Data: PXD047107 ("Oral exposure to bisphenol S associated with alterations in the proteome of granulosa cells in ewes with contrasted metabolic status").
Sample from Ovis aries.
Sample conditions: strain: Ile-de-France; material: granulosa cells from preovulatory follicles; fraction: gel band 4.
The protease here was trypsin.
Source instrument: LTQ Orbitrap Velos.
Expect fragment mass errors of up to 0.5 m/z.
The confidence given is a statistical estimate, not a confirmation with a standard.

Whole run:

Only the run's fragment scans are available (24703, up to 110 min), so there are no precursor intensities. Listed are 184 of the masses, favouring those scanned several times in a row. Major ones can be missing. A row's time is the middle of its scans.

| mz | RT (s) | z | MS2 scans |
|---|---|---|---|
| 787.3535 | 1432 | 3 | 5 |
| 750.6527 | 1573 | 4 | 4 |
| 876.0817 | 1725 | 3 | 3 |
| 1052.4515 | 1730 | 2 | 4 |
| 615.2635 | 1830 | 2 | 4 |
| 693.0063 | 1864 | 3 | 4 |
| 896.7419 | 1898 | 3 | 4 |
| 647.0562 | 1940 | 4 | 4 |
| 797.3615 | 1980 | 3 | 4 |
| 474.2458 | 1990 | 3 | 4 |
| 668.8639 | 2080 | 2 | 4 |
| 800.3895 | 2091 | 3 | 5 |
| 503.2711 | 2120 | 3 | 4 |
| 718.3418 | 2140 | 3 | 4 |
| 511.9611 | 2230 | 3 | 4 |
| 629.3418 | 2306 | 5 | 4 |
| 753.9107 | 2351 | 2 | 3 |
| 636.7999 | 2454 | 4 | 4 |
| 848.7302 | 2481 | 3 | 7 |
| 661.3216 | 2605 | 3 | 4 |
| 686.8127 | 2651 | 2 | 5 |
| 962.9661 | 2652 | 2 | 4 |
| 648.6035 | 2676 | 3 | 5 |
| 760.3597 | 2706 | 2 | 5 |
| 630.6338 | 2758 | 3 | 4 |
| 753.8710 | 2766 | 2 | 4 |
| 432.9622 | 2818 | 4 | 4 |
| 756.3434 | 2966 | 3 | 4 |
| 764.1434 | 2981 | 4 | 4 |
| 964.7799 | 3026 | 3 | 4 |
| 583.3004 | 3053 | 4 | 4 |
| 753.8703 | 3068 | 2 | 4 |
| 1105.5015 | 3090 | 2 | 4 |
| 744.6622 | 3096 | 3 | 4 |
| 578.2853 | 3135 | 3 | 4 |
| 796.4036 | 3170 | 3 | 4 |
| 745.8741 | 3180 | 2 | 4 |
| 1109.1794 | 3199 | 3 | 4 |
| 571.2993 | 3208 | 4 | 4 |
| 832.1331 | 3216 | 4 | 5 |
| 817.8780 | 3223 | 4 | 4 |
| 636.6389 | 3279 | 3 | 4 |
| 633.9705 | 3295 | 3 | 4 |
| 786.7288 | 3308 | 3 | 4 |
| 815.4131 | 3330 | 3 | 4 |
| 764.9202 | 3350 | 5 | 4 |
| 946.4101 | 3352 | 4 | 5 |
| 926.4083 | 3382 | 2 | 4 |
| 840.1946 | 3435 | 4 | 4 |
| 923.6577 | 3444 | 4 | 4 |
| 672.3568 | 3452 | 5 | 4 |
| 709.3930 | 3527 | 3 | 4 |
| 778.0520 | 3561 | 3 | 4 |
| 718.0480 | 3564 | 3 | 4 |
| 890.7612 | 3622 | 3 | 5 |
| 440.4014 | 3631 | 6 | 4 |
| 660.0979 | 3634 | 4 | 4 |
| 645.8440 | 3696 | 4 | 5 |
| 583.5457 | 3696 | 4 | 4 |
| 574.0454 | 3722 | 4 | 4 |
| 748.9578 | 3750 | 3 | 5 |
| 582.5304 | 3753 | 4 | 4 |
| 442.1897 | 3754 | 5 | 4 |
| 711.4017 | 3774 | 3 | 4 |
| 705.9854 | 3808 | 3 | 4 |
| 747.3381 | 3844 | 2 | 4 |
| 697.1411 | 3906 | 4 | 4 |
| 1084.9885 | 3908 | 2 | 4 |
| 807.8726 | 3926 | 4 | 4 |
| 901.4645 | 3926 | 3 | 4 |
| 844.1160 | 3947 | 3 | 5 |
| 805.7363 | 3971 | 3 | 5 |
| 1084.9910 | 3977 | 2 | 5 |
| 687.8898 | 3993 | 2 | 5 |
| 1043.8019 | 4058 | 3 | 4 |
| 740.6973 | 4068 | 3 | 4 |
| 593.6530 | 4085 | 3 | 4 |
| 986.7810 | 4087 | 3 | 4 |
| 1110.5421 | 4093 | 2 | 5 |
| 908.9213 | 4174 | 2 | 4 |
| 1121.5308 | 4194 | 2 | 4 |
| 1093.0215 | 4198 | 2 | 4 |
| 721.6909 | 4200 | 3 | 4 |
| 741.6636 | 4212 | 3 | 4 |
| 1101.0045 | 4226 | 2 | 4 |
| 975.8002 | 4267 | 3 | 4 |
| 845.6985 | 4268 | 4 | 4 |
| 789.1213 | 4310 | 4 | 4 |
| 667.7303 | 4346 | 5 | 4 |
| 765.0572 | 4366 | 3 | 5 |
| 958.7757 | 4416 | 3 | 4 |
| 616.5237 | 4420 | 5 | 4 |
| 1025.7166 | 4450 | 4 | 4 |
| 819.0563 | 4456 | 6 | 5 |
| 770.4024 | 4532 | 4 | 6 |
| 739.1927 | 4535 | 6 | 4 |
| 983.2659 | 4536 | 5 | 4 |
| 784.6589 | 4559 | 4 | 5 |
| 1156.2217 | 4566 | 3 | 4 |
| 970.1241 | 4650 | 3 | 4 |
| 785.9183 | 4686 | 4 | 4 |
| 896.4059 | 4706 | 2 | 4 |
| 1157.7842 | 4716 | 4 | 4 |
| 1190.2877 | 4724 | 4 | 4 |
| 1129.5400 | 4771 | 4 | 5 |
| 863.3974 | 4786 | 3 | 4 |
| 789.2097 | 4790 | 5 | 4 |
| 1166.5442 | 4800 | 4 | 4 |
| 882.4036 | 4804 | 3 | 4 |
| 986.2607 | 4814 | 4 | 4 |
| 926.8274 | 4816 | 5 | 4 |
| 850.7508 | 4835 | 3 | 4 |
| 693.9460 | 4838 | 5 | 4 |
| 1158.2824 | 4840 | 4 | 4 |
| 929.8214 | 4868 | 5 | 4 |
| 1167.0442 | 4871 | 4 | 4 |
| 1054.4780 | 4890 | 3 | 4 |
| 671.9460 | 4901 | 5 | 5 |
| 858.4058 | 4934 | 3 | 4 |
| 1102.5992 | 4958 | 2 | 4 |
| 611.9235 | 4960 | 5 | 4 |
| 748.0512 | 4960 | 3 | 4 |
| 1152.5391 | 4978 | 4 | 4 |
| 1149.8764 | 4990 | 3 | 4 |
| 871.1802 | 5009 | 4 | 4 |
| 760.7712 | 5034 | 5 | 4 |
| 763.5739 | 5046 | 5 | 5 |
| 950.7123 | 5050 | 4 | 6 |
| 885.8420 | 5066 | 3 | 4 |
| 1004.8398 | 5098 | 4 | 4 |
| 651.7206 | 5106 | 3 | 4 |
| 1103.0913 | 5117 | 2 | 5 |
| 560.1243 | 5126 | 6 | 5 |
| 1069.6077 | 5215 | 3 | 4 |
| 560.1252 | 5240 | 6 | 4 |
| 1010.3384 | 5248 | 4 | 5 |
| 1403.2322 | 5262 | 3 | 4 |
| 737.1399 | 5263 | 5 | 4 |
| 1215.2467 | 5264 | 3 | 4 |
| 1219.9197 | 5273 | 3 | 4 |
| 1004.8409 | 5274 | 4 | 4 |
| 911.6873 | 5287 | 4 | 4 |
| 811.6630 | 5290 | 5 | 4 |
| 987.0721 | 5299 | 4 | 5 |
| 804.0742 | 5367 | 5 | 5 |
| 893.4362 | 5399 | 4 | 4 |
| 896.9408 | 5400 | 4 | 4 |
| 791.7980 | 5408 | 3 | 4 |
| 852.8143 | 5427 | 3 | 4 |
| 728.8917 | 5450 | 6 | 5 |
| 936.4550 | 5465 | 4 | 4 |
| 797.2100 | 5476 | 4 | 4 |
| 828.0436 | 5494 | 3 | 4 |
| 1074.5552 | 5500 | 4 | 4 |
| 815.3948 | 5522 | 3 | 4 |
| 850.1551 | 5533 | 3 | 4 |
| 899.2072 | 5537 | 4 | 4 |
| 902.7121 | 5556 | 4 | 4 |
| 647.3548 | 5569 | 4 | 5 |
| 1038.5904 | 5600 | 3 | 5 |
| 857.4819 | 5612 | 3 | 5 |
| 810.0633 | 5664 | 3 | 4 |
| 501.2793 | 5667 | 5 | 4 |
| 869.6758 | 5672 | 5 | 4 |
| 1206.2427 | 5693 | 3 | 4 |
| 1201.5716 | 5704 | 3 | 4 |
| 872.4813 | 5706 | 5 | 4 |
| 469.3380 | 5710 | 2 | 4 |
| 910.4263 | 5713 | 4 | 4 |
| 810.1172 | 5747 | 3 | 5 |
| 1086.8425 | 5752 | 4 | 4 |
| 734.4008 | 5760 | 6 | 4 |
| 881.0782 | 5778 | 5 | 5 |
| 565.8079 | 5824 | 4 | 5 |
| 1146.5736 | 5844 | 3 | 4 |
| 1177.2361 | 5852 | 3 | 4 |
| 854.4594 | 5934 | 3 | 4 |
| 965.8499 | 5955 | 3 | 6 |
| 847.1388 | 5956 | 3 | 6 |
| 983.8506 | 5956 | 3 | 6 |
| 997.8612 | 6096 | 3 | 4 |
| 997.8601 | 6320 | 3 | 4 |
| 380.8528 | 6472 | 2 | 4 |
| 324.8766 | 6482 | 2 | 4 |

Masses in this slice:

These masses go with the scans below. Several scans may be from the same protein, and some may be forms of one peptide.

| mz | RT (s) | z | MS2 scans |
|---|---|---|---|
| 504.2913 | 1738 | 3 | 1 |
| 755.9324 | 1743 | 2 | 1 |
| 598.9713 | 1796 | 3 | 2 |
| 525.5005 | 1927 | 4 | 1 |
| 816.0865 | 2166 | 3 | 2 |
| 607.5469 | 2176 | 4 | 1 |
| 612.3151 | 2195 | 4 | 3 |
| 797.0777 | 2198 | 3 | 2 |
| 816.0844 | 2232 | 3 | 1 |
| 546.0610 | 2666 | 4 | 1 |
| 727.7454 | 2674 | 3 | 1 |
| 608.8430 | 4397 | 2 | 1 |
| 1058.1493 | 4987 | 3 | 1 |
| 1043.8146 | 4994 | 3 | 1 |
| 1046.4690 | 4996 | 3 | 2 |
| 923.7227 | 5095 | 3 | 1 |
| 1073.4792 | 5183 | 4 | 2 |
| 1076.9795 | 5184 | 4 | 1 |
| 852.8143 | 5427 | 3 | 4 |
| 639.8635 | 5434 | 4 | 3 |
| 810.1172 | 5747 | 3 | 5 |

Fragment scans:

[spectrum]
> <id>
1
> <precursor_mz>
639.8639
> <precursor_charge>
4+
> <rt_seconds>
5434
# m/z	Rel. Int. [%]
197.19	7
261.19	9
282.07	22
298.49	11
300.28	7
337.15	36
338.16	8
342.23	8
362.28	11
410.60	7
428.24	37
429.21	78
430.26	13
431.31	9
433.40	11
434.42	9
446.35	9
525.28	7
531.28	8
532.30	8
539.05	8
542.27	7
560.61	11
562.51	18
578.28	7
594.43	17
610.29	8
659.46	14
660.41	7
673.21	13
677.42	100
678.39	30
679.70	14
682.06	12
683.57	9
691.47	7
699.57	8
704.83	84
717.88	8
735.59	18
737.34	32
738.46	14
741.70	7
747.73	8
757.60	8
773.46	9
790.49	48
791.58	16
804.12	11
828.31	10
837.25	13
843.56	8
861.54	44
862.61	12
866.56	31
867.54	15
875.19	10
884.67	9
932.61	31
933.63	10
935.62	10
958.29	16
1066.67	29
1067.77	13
Top hit: QGLM(ox)PVLESLKVSILAAIDEASKK
Confidence: 99%
Source protein: Apolipoprotein A1 (APOA1, A0AC11CS51)
Peak labels:
  677.42 y6
  704.83 y20³⁺
  429.21 b4-NH3
  790.49 y7
  861.54 y8
  428.24 b4-H2O
  737.34 y14²⁺
  866.56 b8-H2O
  932.61 y9
  678.39 y6 13C
  1066.67 b10-H2O
  562.51 y5
  791.58 y7 13C
  958.29 y18²⁺
  867.54 b8-H2O 13C
  659.46 y6-H2O
  837.25 y16²⁺
  673.21 y13²⁺
  1067.77 b10-H2O 13C
  430.26 b4-NH3 13C
  862.61 y8 13C
  433.40 y4
  362.28 y3
  875.19 b17-H2O²⁺
  933.63 y9 13C
  773.46 y7-NH3
  446.35 b4
  843.56 y8-H2O
  525.28 b5-H2O

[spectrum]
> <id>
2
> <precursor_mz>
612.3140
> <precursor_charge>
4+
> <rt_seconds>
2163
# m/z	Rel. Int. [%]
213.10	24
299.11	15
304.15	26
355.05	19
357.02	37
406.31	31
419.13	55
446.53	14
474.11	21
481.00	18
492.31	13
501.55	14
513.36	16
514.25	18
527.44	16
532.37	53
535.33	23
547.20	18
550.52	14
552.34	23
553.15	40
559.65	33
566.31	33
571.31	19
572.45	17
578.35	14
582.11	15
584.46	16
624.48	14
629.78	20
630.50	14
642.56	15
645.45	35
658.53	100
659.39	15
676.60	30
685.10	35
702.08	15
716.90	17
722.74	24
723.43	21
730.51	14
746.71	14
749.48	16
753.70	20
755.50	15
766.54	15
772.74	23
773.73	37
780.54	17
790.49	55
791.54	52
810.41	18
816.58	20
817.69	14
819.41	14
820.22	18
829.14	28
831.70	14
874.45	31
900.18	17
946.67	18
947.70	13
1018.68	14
Top hit: AIKISYNPDEPSK(cam)PSNIESATK
Confidence: 60%
Alternatives: AIKISYNPDE(cam)PSKPSNIESATK, probability 5%
The peaks do not settle the modification site.
Source protein: Fibrinogen gamma chain (FGG, A0AC11BYL8), if the peptide is right
Peak labels (first sequence):
  658.53 y12²⁺ or b12²⁺
  790.49 b7
  553.15 y15³⁺
  645.45 y17³⁺
  566.31 b10²⁺ or y10²⁺
  406.31 y4
  676.60 b6
  829.14 y15²⁺
  535.33 y5
  946.67 y9
  780.54 y14²⁺
  900.18 b16²⁺
  513.36 b5
  947.70 y9 13C

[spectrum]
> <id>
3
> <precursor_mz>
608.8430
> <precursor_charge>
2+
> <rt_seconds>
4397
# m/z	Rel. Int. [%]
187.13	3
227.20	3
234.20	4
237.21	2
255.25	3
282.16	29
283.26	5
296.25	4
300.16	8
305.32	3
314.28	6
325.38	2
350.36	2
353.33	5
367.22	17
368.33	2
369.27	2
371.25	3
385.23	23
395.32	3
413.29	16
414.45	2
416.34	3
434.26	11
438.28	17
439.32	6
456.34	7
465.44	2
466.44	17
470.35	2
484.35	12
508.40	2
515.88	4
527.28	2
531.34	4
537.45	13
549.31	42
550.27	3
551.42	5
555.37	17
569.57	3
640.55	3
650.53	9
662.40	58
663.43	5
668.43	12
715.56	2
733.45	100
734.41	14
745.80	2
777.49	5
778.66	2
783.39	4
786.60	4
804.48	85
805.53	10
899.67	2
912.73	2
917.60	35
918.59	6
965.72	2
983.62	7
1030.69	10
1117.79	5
Top hit: VSILAAIDEASK
Confidence: 99%
Source protein: Apolipoprotein A1 (APOA1, A0AC11CS51)
Peak labels:
  733.45 y7
  804.48 y8
  662.40 y6
  549.31 y5
  917.60 y9
  282.16 b3-H2O
  385.23 a4
  367.22 y7²⁺
  466.44 b5-H2O
  555.37 b6
  413.29 b4
  734.41 y7 13C
  537.45 b6-H2O
  484.35 b5
  668.43 b7
  434.26 y4
  805.53 y8 13C
  1030.69 y10
  650.53 b7-H2O
  300.16 b3
  983.62 b10
  456.34 a5
  918.59 y9 13C
  663.43 y6 13C
  1117.79 y11
  783.39 b8
  531.34 y5-H2O
  234.20 y2
  515.88 y10²⁺
  305.32 y3
  416.34 y4-H2O
  395.32 b4-H2O
  550.27 y5 13C
  187.13 b2
  640.55 a7
  414.45 b4 13C

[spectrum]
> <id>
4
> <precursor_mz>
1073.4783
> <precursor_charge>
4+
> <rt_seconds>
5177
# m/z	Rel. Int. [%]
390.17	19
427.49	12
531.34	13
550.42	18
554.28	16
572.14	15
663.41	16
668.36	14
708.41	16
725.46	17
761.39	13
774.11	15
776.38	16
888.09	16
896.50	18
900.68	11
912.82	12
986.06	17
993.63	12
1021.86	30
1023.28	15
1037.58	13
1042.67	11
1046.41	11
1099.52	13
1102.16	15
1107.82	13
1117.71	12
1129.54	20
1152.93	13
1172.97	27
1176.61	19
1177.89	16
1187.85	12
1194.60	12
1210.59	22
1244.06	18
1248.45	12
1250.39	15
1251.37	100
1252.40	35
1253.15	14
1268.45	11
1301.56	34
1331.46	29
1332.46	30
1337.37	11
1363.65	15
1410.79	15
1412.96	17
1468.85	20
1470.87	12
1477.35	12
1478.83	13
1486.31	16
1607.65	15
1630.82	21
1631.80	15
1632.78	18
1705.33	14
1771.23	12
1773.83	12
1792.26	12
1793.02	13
Top hit: DNC(cam)C(cam)ILDERFGSYC(cam)PTTC(cam)GIADFLSNYQTSVDKDLR
Confidence: 90%
Source protein: Fibrinogen gamma chain (FGG, A0AC11BYL8)
Peak labels:
  1251.37 y22²⁺
  1301.56 y33³⁺
  1021.86 y18²⁺
  1331.46 y23²⁺
  1172.97 y30³⁺
  1210.59 b20²⁺ or y31³⁺
  1630.82 b13
  1176.61 b9
  390.17 b3
  550.42 b4
  1412.96 y24²⁺
  888.09 y23³⁺
  776.38 b6
  663.41 b5
  1631.80 b13 13C
  1363.65 b11-NH3
  531.34 y4
  1477.35 b25²⁺
  1773.83 b30²⁺ or b14-NH3

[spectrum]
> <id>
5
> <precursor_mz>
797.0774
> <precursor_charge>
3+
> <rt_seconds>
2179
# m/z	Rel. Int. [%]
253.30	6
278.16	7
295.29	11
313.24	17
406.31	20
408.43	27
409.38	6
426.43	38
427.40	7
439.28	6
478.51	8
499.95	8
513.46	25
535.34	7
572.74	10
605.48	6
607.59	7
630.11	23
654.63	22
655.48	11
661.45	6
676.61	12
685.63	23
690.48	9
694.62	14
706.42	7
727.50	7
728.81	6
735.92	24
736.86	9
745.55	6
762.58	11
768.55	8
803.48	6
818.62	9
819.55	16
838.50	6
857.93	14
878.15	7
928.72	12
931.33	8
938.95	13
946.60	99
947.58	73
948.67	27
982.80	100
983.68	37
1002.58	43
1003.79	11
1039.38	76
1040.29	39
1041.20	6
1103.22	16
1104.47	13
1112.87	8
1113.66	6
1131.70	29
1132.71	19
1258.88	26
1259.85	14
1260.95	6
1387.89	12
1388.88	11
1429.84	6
Top hit: AIKISYNPDEPSKPSNIESATK
Confidence: 99%
Source protein: Fibrinogen gamma chain (FGG, A0AC11BYL8)
Peak labels:
  982.80 y18²⁺
  946.60 y9
  1039.38 y19²⁺
  947.58 y9 13C
  1002.58 b9
  426.43 b4
  1131.70 b10
  408.43 b4-H2O
  1258.88 y12
  513.46 b5
  735.92 y20³⁺
  630.11 y12²⁺
  406.31 y4
  1132.71 b10 13C
  313.24 b3
  1103.22 y20²⁺
  694.62 y13²⁺
  1259.85 y12 13C
  938.95 y17²⁺
  1387.89 y13
  676.61 b6
  762.58 y7 or a7
  1388.88 y13 13C
  295.29 b3-H2O
  535.34 y5
  427.40 b4 13C
  745.55 y7-NH3

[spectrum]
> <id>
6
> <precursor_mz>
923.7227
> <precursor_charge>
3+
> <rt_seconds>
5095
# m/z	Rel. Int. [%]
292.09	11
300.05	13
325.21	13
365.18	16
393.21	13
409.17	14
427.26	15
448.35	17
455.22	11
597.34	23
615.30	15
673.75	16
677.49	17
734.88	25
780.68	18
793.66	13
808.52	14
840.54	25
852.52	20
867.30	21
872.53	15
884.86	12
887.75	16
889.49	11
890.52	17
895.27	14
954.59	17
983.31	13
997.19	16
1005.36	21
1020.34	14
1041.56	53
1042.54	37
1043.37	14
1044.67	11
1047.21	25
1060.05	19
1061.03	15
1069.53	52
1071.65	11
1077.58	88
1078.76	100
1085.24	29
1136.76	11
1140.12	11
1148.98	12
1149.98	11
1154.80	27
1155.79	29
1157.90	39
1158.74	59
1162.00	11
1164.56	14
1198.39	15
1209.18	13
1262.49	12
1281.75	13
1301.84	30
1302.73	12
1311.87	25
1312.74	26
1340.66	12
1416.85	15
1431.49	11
Top hit: FGSYC(cam)PTTC(cam)GIADFLSNYQTSVDK with a potassium ion in place of a proton (+37.956 Da); the site is not settled
Confidence: 40%
Source protein: Fibrinogen gamma chain (FGG, A0AC11BYL8), if the peptide is right
Peak labels:
  1077.58 y19²⁺
  1041.56 y9
  1157.90 y20²⁺
  1042.54 y9 13C
  1301.84 y11
  1154.80 y10
  840.54 y7
  1047.21 b18²⁺
  734.88 b13²⁺
  1311.87 y23²⁺
  597.34 b5-H2O
  677.49 y6
  448.35 y4
  954.59 y8
  615.30 b5
  808.52 b14²⁺
  1302.73 y11 13C
  455.22 b4

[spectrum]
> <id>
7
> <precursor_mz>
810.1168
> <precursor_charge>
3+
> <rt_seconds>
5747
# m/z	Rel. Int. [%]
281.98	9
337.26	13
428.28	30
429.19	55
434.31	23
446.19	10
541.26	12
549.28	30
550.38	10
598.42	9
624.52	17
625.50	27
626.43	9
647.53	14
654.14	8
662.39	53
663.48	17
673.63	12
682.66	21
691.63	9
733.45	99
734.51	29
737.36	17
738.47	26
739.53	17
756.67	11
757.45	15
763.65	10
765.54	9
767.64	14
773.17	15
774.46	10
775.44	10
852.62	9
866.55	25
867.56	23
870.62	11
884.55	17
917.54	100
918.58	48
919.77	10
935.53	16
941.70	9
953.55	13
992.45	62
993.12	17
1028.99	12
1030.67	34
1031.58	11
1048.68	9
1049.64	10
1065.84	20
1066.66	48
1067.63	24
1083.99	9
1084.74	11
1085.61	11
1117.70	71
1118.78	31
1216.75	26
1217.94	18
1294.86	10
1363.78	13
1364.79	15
Against scan 1, the neutral mass is about 128.10 Da lighter. Recurring here: scan 1's b4. Moved by the same mass, divided by the ion's charge: that scan's y5 to 434.31 (y4 here), y6 to 549.28 (y5 here), y7 to 662.39 (y6 here), y8 to 733.45 (y7 here), y16²⁺ to 773.17 (y15²⁺ here).
Top hit: QGLM(ox)PVLESLKVSILAAIDEASK
Confidence: 99%
Source protein: Apolipoprotein A1 (APOA1, A0AC11CS51)
Peak labels:
  917.54 y9
  733.45 y7
  1117.70 y11
  992.45 y19²⁺
  429.19 b4-NH3
  662.39 y6
  918.58 y9 13C
  1066.66 b10-H2O
  1030.67 y10
  1118.78 y11 13C
  428.28 b4-H2O
  549.28 y5
  734.51 y7 13C
  1216.75 y12
  738.47 b7-NH3
  866.55 b8-H2O
  434.31 y4
  1065.84 y20²⁺
  1217.94 y12 13C
  884.55 b8
  663.48 y6 13C
  773.17 y15²⁺
  647.53 b12-H2O²⁺
  953.55 b9-H2O
  1031.58 y10 13C
  756.67 b14²⁺
  1084.74 b10
  446.19 b4
  550.38 y5 13C

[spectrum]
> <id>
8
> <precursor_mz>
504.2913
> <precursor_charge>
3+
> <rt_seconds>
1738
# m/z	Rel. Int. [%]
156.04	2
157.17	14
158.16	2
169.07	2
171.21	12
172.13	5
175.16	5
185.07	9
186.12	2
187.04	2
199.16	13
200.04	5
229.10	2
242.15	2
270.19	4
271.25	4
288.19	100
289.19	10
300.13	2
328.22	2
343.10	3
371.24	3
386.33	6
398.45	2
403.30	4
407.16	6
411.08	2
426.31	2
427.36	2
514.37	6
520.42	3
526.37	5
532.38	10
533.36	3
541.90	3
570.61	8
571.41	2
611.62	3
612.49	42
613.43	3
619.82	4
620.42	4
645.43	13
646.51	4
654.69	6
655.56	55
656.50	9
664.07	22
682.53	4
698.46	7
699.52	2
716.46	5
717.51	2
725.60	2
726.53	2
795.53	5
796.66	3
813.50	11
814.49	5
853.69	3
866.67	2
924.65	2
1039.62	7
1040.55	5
Top hit: ALGEKAKPALEDLR
Confidence: 99%
Source protein: Apolipoprotein A1 (APOA1, A0AC11CS51)
Peak labels:
  288.19 y2
  612.49 b12²⁺
  664.07 y12²⁺
  157.17 a2 or y1-H2O
  645.43 y5
  813.50 y7
  532.38 y4
  185.07 b2
  514.37 y4-H2O
  175.16 y1
  716.46 y6
  814.49 y7 13C
  795.53 b8
  403.30 y3
  271.25 y2-NH3
  270.19 y2-H2O
  646.51 y5 13C
  371.24 b4
  796.66 b8 13C
  533.36 y4 13C
  242.15 b3
  717.51 y6 13C

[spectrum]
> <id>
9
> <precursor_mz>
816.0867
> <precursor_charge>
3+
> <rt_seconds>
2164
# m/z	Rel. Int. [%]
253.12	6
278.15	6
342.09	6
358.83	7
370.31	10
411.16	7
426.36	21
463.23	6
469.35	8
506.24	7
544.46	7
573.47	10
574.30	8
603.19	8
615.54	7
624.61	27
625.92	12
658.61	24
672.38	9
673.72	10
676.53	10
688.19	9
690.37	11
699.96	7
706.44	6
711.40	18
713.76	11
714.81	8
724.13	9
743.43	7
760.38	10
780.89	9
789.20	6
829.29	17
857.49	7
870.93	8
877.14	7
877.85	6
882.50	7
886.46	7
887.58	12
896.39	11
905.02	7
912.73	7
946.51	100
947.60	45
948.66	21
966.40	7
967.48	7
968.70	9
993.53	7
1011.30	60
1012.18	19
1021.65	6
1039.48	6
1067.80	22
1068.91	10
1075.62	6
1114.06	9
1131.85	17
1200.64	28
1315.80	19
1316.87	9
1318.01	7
Top hit: AIKISYNPDEPSK(cam)PSNIESATK
Confidence: 40%
Source protein: Fibrinogen gamma chain (FGG, A0AC11BYL8), if the peptide is right
Peak labels:
  946.51 y9
  1011.30 y18²⁺
  947.60 y9 13C
  658.61 y12²⁺ or b12²⁺
  1067.80 y19²⁺
  426.36 b4
  1315.80 y12 or b12
  1131.85 y20²⁺ or y10
  829.29 y15²⁺
  887.58 b8
  676.53 b6
  877.14 y16-H2O²⁺

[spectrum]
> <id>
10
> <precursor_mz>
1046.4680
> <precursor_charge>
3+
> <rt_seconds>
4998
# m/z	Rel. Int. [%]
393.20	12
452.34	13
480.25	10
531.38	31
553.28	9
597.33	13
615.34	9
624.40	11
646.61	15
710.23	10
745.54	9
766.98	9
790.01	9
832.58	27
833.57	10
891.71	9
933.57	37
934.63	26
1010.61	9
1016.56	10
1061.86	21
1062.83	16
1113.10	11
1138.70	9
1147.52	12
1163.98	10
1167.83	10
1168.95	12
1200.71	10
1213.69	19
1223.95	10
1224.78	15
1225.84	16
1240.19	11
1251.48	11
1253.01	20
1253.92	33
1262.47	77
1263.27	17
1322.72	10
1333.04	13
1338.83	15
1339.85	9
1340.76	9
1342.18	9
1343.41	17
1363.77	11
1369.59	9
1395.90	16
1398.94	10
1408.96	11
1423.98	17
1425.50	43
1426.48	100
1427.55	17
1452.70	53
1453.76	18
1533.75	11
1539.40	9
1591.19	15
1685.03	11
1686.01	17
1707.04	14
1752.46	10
Top hit: FGSYC(cam)PTTC(cam)GIADFLSNYQTSVDKDLR plus a sodium ion in place of a proton (+21.982 Da), site not determined
Confidence: 90%
Source protein: Fibrinogen gamma chain (FGG, A0AC11BYL8)
Peak labels:
  1262.47 y22²⁺
  1452.70 b13
  1425.50 b25²⁺
  933.57 y8
  531.38 y4
  832.58 y7
  934.63 y8 13C
  1213.69 y21²⁺
  1453.76 b13 13C
  1423.98 y24²⁺
  1686.01 y14
  1338.83 y11
  1224.78 y10
  646.61 y5
  597.33 b5-H2O
  833.57 y7 13C
  1339.85 y11 13C
  615.34 b5
  745.54 y6
  891.71 b16-H2O²⁺
  1342.18 y23²⁺

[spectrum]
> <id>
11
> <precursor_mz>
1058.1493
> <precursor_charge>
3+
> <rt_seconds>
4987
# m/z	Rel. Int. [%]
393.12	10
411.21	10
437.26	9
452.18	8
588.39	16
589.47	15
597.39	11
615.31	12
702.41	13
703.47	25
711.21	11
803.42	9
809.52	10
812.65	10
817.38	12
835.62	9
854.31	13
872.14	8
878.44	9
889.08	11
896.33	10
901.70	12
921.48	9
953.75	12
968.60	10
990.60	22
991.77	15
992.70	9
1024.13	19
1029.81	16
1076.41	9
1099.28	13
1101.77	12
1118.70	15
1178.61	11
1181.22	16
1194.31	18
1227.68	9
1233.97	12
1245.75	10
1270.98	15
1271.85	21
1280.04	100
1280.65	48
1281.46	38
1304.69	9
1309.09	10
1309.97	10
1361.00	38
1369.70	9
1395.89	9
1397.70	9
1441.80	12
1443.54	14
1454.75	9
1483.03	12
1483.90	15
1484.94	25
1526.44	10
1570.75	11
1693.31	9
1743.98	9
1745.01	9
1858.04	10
Top hit: FGSYC(cam)PTTC(cam)GIADFLSNYQTSVDK(cam)DLR
Confidence: 55%
Alternatives: FGSYC(cam)PTTC(cam)GIADFLSNYQTSVDKD(cam)LR, probability 15%
The peaks do not settle the modification site.
Source protein: Fibrinogen gamma chain (FGG, A0AC11BYL8), if the peptide is right
Peak labels (first sequence):
  1280.04 y22²⁺
  703.47 y5
  1484.94 y25²⁺
  990.60 y8
  588.39 y4
  991.77 y8 13C
  1118.70 y9
  1443.54 b25²⁺
  615.31 b5
  1858.04 y15
  1395.89 y11
  437.26 b4-H2O
  872.14 y14²⁺

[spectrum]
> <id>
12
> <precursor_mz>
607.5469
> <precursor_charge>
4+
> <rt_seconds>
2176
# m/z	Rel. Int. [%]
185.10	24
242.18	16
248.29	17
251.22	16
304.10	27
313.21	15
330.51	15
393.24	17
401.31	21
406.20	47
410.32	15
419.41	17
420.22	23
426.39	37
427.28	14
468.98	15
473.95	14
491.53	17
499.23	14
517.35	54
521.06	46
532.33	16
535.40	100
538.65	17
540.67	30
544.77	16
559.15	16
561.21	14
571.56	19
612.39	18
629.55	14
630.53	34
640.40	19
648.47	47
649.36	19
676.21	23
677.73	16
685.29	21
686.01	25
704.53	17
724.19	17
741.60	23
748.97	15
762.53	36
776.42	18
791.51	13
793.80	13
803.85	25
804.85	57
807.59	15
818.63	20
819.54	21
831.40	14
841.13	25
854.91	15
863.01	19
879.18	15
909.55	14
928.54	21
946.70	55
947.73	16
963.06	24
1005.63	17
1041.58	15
Compared with scan 5, this peptide measures about 37.95 Da heavier. Recurring here: scan 5's b3, b4, y4, y5 and y9.
Top hit: AIKISYNPDEPSKPSNIESATK + a calcium ion in place of two protons (+37.947 Da) (site open)
Confidence: 90%
Source protein: Fibrinogen gamma chain (FGG, A0AC11BYL8)
Peak labels:
  535.40 y5
  946.70 y9
  517.35 y5-H2O
  406.20 y4
  648.47 y6
  426.39 b4
  762.53 y7
  185.10 b2
  741.60 b13²⁺
  819.54 y15²⁺
  928.54 y9-H2O
  649.36 y6 13C
  248.29 y2
  947.73 y9 13C
  677.73 b12²⁺
  313.21 b3
  427.28 b4 13C
  473.95 y9²⁺

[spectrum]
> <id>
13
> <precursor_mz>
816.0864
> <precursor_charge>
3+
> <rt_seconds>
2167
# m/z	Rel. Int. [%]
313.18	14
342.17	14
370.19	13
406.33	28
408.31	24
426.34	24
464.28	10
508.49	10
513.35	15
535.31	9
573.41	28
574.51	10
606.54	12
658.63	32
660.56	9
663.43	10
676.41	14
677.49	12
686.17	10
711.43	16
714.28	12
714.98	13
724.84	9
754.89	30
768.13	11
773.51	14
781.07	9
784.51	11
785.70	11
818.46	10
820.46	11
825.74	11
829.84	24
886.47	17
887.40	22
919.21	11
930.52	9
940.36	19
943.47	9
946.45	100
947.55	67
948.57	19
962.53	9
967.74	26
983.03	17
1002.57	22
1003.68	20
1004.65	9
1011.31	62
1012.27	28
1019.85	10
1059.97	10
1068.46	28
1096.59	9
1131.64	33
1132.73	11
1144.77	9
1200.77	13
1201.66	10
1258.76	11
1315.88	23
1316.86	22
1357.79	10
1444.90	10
Relative to scan 5, this peptide measures about 57.03 Da heavier. Recurring here: scan 5's b3, b4, b5, b6, b9, y4, y5 and y9. Moved by the same mass, divided by the ion's charge: that scan's y13 to 1444.90, y17²⁺ to 967.74, y18²⁺ to 1011.31, y20³⁺ to 754.89.
Top hit: AIKISYNPDEPSK(cam)PSNIESATK
Confidence: 65%
Alternatives: AIKISYNPDE(cam)PSKPSNIESATK, probability 5%
The peaks do not settle the modification site.
Source protein: Fibrinogen gamma chain (FGG, A0AC11BYL8), if the peptide is right
Peak labels (first sequence):
  946.45 y9
  947.55 y9 13C
  1011.31 y18²⁺
  1131.64 y10 or b10
  658.63 y12²⁺ or b12²⁺
  754.89 y20³⁺
  406.33 y4
  967.74 y17²⁺
  426.34 b4
  408.31 b4-H2O
  887.40 b8
  1002.57 b9
  513.35 b5
  313.18 b3
  676.41 b6
  1444.90 y13
  535.31 y5

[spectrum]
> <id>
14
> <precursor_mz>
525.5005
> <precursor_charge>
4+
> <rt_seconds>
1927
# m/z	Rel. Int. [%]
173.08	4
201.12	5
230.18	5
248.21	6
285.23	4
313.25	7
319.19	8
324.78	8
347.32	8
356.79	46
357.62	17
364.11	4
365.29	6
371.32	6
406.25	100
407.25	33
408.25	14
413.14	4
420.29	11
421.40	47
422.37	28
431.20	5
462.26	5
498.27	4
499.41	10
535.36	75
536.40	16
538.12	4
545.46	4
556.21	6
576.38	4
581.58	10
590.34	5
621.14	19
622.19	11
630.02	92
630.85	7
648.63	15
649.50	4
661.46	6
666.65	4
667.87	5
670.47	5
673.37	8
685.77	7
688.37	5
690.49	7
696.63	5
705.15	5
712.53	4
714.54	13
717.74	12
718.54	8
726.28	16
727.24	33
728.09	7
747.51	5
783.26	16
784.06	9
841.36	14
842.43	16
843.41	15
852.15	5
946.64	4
Relative to scan 5, the neutral mass is about 290.24 Da lighter. The peaks in common include scan 5's y4, y5, y9 and y12²⁺. Moved by the same mass: that scan's b10 to 841.36 (b7 here).
Top hit: ISYNPDEPSKPSNIESATK with a sodium ion in place of a proton (+21.982 Da); the site is not settled
Confidence: 90%
Source protein: Fibrinogen gamma chain (FGG, A0AC11BYL8)
Peak labels:
  406.25 y4
  630.02 y12²⁺
  535.36 y5
  421.40 b7²⁺
  407.25 y4 13C
  536.40 y5 13C
  783.26 b14²⁺
  726.28 b13²⁺
  648.63 y6
  841.36 b7
  717.74 b13-H2O²⁺ or b13-NH3²⁺
  420.29 y12³⁺
  581.58 y11²⁺
  319.19 y3
  673.37 b6-NH3
  690.49 b6
  248.21 y2
  230.18 y2-H2O
  201.12 b2
  649.50 y6 13C
  538.12 y10²⁺
  364.11 b3
  946.64 y9
  173.08 a2

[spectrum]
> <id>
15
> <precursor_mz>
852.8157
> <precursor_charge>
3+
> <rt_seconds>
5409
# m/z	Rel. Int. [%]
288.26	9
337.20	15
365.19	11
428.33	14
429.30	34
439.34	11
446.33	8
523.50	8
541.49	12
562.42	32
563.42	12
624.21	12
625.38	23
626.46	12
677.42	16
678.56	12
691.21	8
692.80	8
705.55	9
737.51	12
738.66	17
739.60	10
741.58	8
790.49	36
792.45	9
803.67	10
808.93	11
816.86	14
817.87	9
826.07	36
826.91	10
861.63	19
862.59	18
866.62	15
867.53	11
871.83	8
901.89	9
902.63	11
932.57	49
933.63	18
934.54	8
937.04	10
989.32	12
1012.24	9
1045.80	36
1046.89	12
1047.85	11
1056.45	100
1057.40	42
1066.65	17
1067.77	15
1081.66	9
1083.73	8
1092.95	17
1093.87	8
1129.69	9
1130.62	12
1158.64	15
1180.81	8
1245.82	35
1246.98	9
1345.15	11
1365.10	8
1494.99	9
Same neutral mass as scan 1, at another charge and at about the same time. Shared peaks include scan 1's b4, y5, y6, y7, y8 and y9.
Top hit: QGLM(ox)PVLESLKVSILAAIDEASKK
Confidence: 99%
Source protein: Apolipoprotein A1 (APOA1, A0AC11CS51)
Peak labels:
  1056.45 y20²⁺
  932.57 y9
  1045.80 y10
  790.49 y7
  1245.82 y12
  429.30 b4-NH3
  562.42 y5
  625.38 b6-NH3
  861.63 y8
  933.63 y9 13C
  1066.65 b10-H2O
  677.42 y6
  866.62 b8-H2O
  1158.64 y11
  428.33 b4-H2O
  626.46 b6-NH3 13C
  1046.89 y10 13C
  989.32 b19-H2O²⁺
  563.42 y5 13C
  1129.69 y21²⁺
  1246.98 y12 13C
  901.89 y17²⁺
  523.50 y10²⁺ or y15-H2O³⁺
  446.33 b4
  691.21 b13-H2O²⁺

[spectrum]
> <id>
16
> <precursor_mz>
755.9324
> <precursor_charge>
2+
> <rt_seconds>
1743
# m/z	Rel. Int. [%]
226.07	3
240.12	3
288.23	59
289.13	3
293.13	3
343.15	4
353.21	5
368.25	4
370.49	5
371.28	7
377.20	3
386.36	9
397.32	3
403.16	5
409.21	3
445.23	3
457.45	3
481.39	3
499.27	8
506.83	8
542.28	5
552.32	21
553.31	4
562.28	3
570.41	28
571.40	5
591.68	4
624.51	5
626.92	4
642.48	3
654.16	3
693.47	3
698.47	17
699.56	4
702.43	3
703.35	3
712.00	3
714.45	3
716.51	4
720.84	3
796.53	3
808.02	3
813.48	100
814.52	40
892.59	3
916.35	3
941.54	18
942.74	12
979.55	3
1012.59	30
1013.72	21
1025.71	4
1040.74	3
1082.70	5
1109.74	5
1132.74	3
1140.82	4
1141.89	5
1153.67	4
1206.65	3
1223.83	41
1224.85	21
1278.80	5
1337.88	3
The same neutral mass as scan 8, in a different charge state and at about the same time. Recurring here: scan 8's b4, y2, y3, y6 and y7.
Top hit: ALGEKAKPALEDLR
Confidence: 99%
Source protein: Apolipoprotein A1 (APOA1, A0AC11CS51)
Peak labels:
  813.48 y7
  288.23 y2
  1223.83 b12
  814.52 y7 13C
  1012.59 y9
  570.41 b6
  1224.85 b12 13C
  1013.72 y9 13C
  552.32 b6-H2O
  941.54 y8
  698.47 b7
  942.74 y8 13C
  386.36 y3-NH3
  506.83 y9²⁺
  499.27 b5
  371.28 b4
  403.16 y3
  571.40 b6 13C
  542.28 a6
  353.21 b4-H2O
  1140.82 y10
  699.56 b7 13C
  716.51 y6
  343.15 a4
  979.55 b10
  1206.65 b12-NH3
  481.39 b5-H2O
  796.53 y7-NH3

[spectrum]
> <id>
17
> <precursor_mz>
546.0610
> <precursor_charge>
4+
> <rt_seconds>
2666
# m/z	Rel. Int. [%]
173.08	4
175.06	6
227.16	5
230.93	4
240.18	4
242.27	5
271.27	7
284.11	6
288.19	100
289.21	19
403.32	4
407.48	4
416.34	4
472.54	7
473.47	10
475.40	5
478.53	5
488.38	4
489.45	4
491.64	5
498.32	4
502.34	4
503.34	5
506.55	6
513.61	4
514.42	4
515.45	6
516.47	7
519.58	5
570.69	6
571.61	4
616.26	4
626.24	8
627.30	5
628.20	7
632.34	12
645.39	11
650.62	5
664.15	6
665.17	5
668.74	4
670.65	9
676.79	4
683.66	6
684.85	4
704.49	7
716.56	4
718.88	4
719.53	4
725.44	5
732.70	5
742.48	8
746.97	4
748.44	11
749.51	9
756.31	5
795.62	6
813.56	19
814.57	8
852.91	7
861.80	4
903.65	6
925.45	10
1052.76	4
Against scan 8, this peptide measures about 670.36 Da heavier. The peaks in common include that scan's y1, y2, y3, y5, y6 and y7.
Top hit: ATEQLKALGEKAKPALEDLR
Confidence: 99%
Source protein: Apolipoprotein A1 (APOA1, A0AC11CS51)
Peak labels:
  288.19 y2
  813.56 y7
  632.34 b18³⁺
  645.39 y5
  670.65 y18³⁺
  814.57 y7 13C
  742.48 b7
  284.11 b3-H2O
  175.06 y1
  725.44 b7-NH3
  173.08 b2
  716.56 y6
  403.32 y3

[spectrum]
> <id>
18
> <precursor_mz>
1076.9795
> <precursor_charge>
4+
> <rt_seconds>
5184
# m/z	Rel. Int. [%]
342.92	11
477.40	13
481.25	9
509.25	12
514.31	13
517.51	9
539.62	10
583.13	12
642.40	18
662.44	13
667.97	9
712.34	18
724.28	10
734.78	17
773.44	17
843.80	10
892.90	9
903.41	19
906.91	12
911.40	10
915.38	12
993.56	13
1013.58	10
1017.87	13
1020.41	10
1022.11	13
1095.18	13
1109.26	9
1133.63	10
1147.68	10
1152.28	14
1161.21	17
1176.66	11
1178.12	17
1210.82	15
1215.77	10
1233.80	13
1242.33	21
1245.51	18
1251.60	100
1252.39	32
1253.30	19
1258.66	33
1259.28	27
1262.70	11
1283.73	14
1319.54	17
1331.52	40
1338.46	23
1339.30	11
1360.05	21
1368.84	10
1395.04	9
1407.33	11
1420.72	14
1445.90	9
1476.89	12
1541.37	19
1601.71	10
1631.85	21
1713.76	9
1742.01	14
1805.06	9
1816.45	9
Top hit: DNC(cam)C(cam)ILDERFGSYC(pam)PTTC(cam)GIADFLSNYQTSVDKDLR
Confidence: 35%
Source protein: Fibrinogen gamma chain (FGG, A0AC11BYL8), if the peptide is right
Peak labels:
  1338.46 y23²⁺ or y11
  1242.33 y22-H2O²⁺
  1541.37 b26²⁺
  734.78 y19³⁺ or b12²⁺
  1161.21 b19²⁺
  662.44 b10²⁺
  514.31 y4-NH3
  1176.66 b9
  1020.41 b8

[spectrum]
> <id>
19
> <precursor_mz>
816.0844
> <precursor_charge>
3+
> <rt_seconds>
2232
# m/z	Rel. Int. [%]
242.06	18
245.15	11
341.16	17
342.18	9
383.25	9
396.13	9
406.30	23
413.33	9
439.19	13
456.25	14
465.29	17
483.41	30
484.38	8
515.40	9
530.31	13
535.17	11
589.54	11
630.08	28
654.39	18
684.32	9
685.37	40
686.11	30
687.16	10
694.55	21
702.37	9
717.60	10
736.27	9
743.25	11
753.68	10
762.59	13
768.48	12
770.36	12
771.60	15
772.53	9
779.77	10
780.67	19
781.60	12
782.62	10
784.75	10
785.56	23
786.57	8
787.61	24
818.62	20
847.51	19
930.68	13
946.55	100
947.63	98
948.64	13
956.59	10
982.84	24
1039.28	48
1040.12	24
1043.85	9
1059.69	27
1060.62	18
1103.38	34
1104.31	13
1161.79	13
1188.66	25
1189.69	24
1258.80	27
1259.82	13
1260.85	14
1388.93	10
Compared with scan 5, this peptide measures about 57.02 Da heavier. The peaks in common include scan 5's y4, y9, y12, y12²⁺, y13²⁺, y18²⁺, y19²⁺ and y20²⁺. Moved by the same mass: that scan's b4 to 483.41, b9 to 1059.69, b10 to 1188.66.
Top hit: (cam)-AIKISYNPDEPSKPSNIESATK
Confidence: 60%
Alternatives: AIK(cam)ISYNPDEPSKPSNIESATK, probability 10%
The peaks do not settle the modification site.
Source protein: Fibrinogen gamma chain (FGG, A0AC11BYL8), if the peptide is right
Peak labels (first sequence):
  946.55 y9
  1039.28 y19²⁺
  685.37 y13-H2O²⁺
  1103.38 y20²⁺
  483.41 b4
  630.08 y12²⁺
  1258.80 y12
  1059.69 b9
  1188.66 b10
  982.84 y18²⁺
  406.30 y4
  694.55 y13²⁺
  847.51 b7
  1060.62 b9 13C
  1161.79 y11
  762.59 y7
  1259.82 y12 13C
  530.31 b9²⁺
  956.59 b17²⁺
  484.38 b4 13C

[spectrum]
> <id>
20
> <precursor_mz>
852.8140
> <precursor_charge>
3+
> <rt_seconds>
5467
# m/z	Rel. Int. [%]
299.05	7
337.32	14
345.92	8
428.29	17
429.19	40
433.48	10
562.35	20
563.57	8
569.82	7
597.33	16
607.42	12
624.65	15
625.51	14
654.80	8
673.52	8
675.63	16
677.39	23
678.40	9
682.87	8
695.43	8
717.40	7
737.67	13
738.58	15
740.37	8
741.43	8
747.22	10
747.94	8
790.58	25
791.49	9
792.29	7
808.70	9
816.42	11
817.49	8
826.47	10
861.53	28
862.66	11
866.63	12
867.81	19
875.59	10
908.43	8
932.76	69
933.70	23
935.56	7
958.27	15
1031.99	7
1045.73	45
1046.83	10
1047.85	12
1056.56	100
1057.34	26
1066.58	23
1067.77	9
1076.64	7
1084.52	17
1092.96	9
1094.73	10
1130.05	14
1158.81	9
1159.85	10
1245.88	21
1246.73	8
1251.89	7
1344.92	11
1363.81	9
The same precursor as scan 15. The peaks in common include scan 15's y7, y8, y9, y10, y11, y12, y20²⁺ and y21²⁺.
Top hit: QGLM(ox)PVLESLKVSILAAIDEASKK
Confidence: 99%
Source protein: Apolipoprotein A1 (APOA1, A0AC11CS51)
Peak labels:
  1056.56 y20²⁺
  932.76 y9
  1045.73 y10
  429.19 b4-NH3
  861.53 y8
  790.58 y7
  677.39 y6
  1066.58 b10-H2O
  933.70 y9 13C
  1245.88 y12
  562.35 y5
  428.29 b4-H2O
  1084.52 b10
  958.27 y18²⁺
  1130.05 y21²⁺
  866.63 b8-H2O
  862.66 y8 13C
  1344.92 y13
  1046.83 y10 13C
  433.48 y4
  1158.81 y11
  678.40 y6 13C
  1067.77 b10-H2O 13C
  791.49 y7 13C
  1246.73 y12 13C
  299.05 b3

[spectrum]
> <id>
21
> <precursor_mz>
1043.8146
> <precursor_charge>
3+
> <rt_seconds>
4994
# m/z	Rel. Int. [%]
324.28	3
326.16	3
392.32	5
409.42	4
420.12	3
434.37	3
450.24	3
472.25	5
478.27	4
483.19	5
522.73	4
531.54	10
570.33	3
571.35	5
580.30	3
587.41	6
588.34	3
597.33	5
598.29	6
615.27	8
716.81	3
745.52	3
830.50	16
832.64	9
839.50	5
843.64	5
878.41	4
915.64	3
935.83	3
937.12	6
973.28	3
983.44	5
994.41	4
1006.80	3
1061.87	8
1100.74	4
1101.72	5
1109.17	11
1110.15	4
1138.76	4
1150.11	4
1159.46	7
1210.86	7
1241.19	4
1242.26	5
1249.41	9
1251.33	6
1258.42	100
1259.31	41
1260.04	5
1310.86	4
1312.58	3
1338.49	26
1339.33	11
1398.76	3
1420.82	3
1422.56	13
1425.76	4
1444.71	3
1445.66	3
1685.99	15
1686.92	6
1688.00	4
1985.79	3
Top hit: no peptide assigned

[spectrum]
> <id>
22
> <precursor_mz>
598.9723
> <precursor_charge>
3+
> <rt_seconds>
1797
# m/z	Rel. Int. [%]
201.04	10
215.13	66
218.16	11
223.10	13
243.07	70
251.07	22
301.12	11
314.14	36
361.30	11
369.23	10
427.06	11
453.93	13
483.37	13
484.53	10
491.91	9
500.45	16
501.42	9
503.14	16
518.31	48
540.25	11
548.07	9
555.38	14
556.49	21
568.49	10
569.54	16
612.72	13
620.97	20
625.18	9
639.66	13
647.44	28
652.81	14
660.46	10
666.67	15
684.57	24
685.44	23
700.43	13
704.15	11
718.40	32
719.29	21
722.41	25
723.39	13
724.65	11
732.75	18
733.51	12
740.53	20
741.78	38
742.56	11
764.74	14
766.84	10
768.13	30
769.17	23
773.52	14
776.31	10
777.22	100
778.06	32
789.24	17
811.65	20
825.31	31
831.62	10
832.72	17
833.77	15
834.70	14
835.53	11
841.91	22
Top hit: not identified

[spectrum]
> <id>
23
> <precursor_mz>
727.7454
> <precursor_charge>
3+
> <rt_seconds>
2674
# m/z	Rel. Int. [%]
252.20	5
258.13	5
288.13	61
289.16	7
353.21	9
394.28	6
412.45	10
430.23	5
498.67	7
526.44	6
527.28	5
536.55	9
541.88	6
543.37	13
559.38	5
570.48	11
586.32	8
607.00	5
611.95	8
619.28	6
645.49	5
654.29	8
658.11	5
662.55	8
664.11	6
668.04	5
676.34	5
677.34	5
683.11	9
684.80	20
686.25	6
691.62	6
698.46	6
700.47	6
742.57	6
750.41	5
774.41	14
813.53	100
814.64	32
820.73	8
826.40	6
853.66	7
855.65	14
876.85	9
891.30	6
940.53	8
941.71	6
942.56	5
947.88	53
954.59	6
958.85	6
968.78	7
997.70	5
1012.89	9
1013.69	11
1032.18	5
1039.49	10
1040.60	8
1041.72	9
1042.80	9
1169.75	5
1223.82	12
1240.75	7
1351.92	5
Same neutral mass as scan 17, in a different charge state and at about the same time. The peaks in common include scan 17's b7, y2, y5 and y7.
Top hit: ATEQLKALGEKAKPALEDLR
Confidence: 99%
Source protein: Apolipoprotein A1 (APOA1, A0AC11CS51)
Peak labels:
  813.53 y7
  288.13 y2
  947.88 b18²⁺
  814.64 y7 13C
  684.80 b13²⁺
  855.65 b8
  543.37 b5
  1223.82 b12-NH3
  412.45 b4-H2O
  1041.72 b10
  1012.89 y9
  876.85 y16²⁺
  611.95 b12-H2O²⁺
  1240.75 b12
  742.57 b7
  526.44 b5-NH3
  1169.75 b11
  430.23 b4
  645.49 y5

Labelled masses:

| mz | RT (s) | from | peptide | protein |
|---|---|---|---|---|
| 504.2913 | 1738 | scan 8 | ALGEKAKPALEDLR | APOA1 |
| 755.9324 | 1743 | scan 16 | ALGEKAKPALEDLR | APOA1 |
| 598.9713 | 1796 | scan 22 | unassigned | - |
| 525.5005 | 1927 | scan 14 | ISYNPDEPSKPSNIESATK + a sodium ion in place of a proton (+21.982 Da) (site open) | FGG |
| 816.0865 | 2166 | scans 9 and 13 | AIKISYNPDEPSK(cam)PSNIESATK (uncertain) | FGG, if the peptide is right |
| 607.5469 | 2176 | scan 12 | AIKISYNPDEPSKPSNIESATK plus a calcium ion in place of two protons (+37.947 Da), site not determined | FGG |
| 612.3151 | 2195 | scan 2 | AIKISYNPDEPSK(cam)PSNIESATK (uncertain) | FGG, if the peptide is right |
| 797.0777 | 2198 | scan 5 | AIKISYNPDEPSKPSNIESATK | FGG |
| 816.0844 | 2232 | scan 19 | (cam)-AIKISYNPDEPSKPSNIESATK (uncertain) | FGG, if the peptide is right |
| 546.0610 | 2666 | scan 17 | ATEQLKALGEKAKPALEDLR | APOA1 |
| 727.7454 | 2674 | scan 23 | ATEQLKALGEKAKPALEDLR | APOA1 |
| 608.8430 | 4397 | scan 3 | VSILAAIDEASK | APOA1 |
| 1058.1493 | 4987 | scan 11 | FGSYC(cam)PTTC(cam)GIADFLSNYQTSVDK(cam)DLR (uncertain) | FGG, if the peptide is right |
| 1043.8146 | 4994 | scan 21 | unassigned | - |
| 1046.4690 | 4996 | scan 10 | FGSYC(cam)PTTC(cam)GIADFLSNYQTSVDKDLR with a sodium ion in place of a proton (+21.982 Da); the site is not settled | FGG |
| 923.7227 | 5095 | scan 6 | FGSYC(cam)PTTC(cam)GIADFLSNYQTSVDK and a potassium ion in place of a proton (+37.956 Da), position not fixed by the fragments (only a guess) | FGG, if the peptide is right |
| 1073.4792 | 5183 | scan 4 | DNC(cam)C(cam)ILDERFGSYC(cam)PTTC(cam)GIADFLSNYQTSVDKDLR | FGG |
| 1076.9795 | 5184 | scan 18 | DNC(cam)C(cam)ILDERFGSYC(pam)PTTC(cam)GIADFLSNYQTSVDKDLR (only a guess) | FGG, if the peptide is right |
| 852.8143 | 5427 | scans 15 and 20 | QGLM(ox)PVLESLKVSILAAIDEASKK | APOA1 |
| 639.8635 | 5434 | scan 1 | QGLM(ox)PVLESLKVSILAAIDEASKK | APOA1 |
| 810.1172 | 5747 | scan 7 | QGLM(ox)PVLESLKVSILAAIDEASK | APOA1 |

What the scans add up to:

- Scans 1, 3, 7, 8, 15, 16, 17, 20 and 23: 5 peptides of Apolipoprotein A1 (APOA1, A0AC11CS51). These scans cover residues 203-246 of its 250 residues.
- Scans 4, 5, 10, 12 and 14: 4 peptides of Fibrinogen gamma chain (FGG, A0AC11BYL8). These scans cover residues 30-65 and 87-108 of its 434 residues. Scans 2, 6, 9, 11, 13, 18 and 19 may belong here too.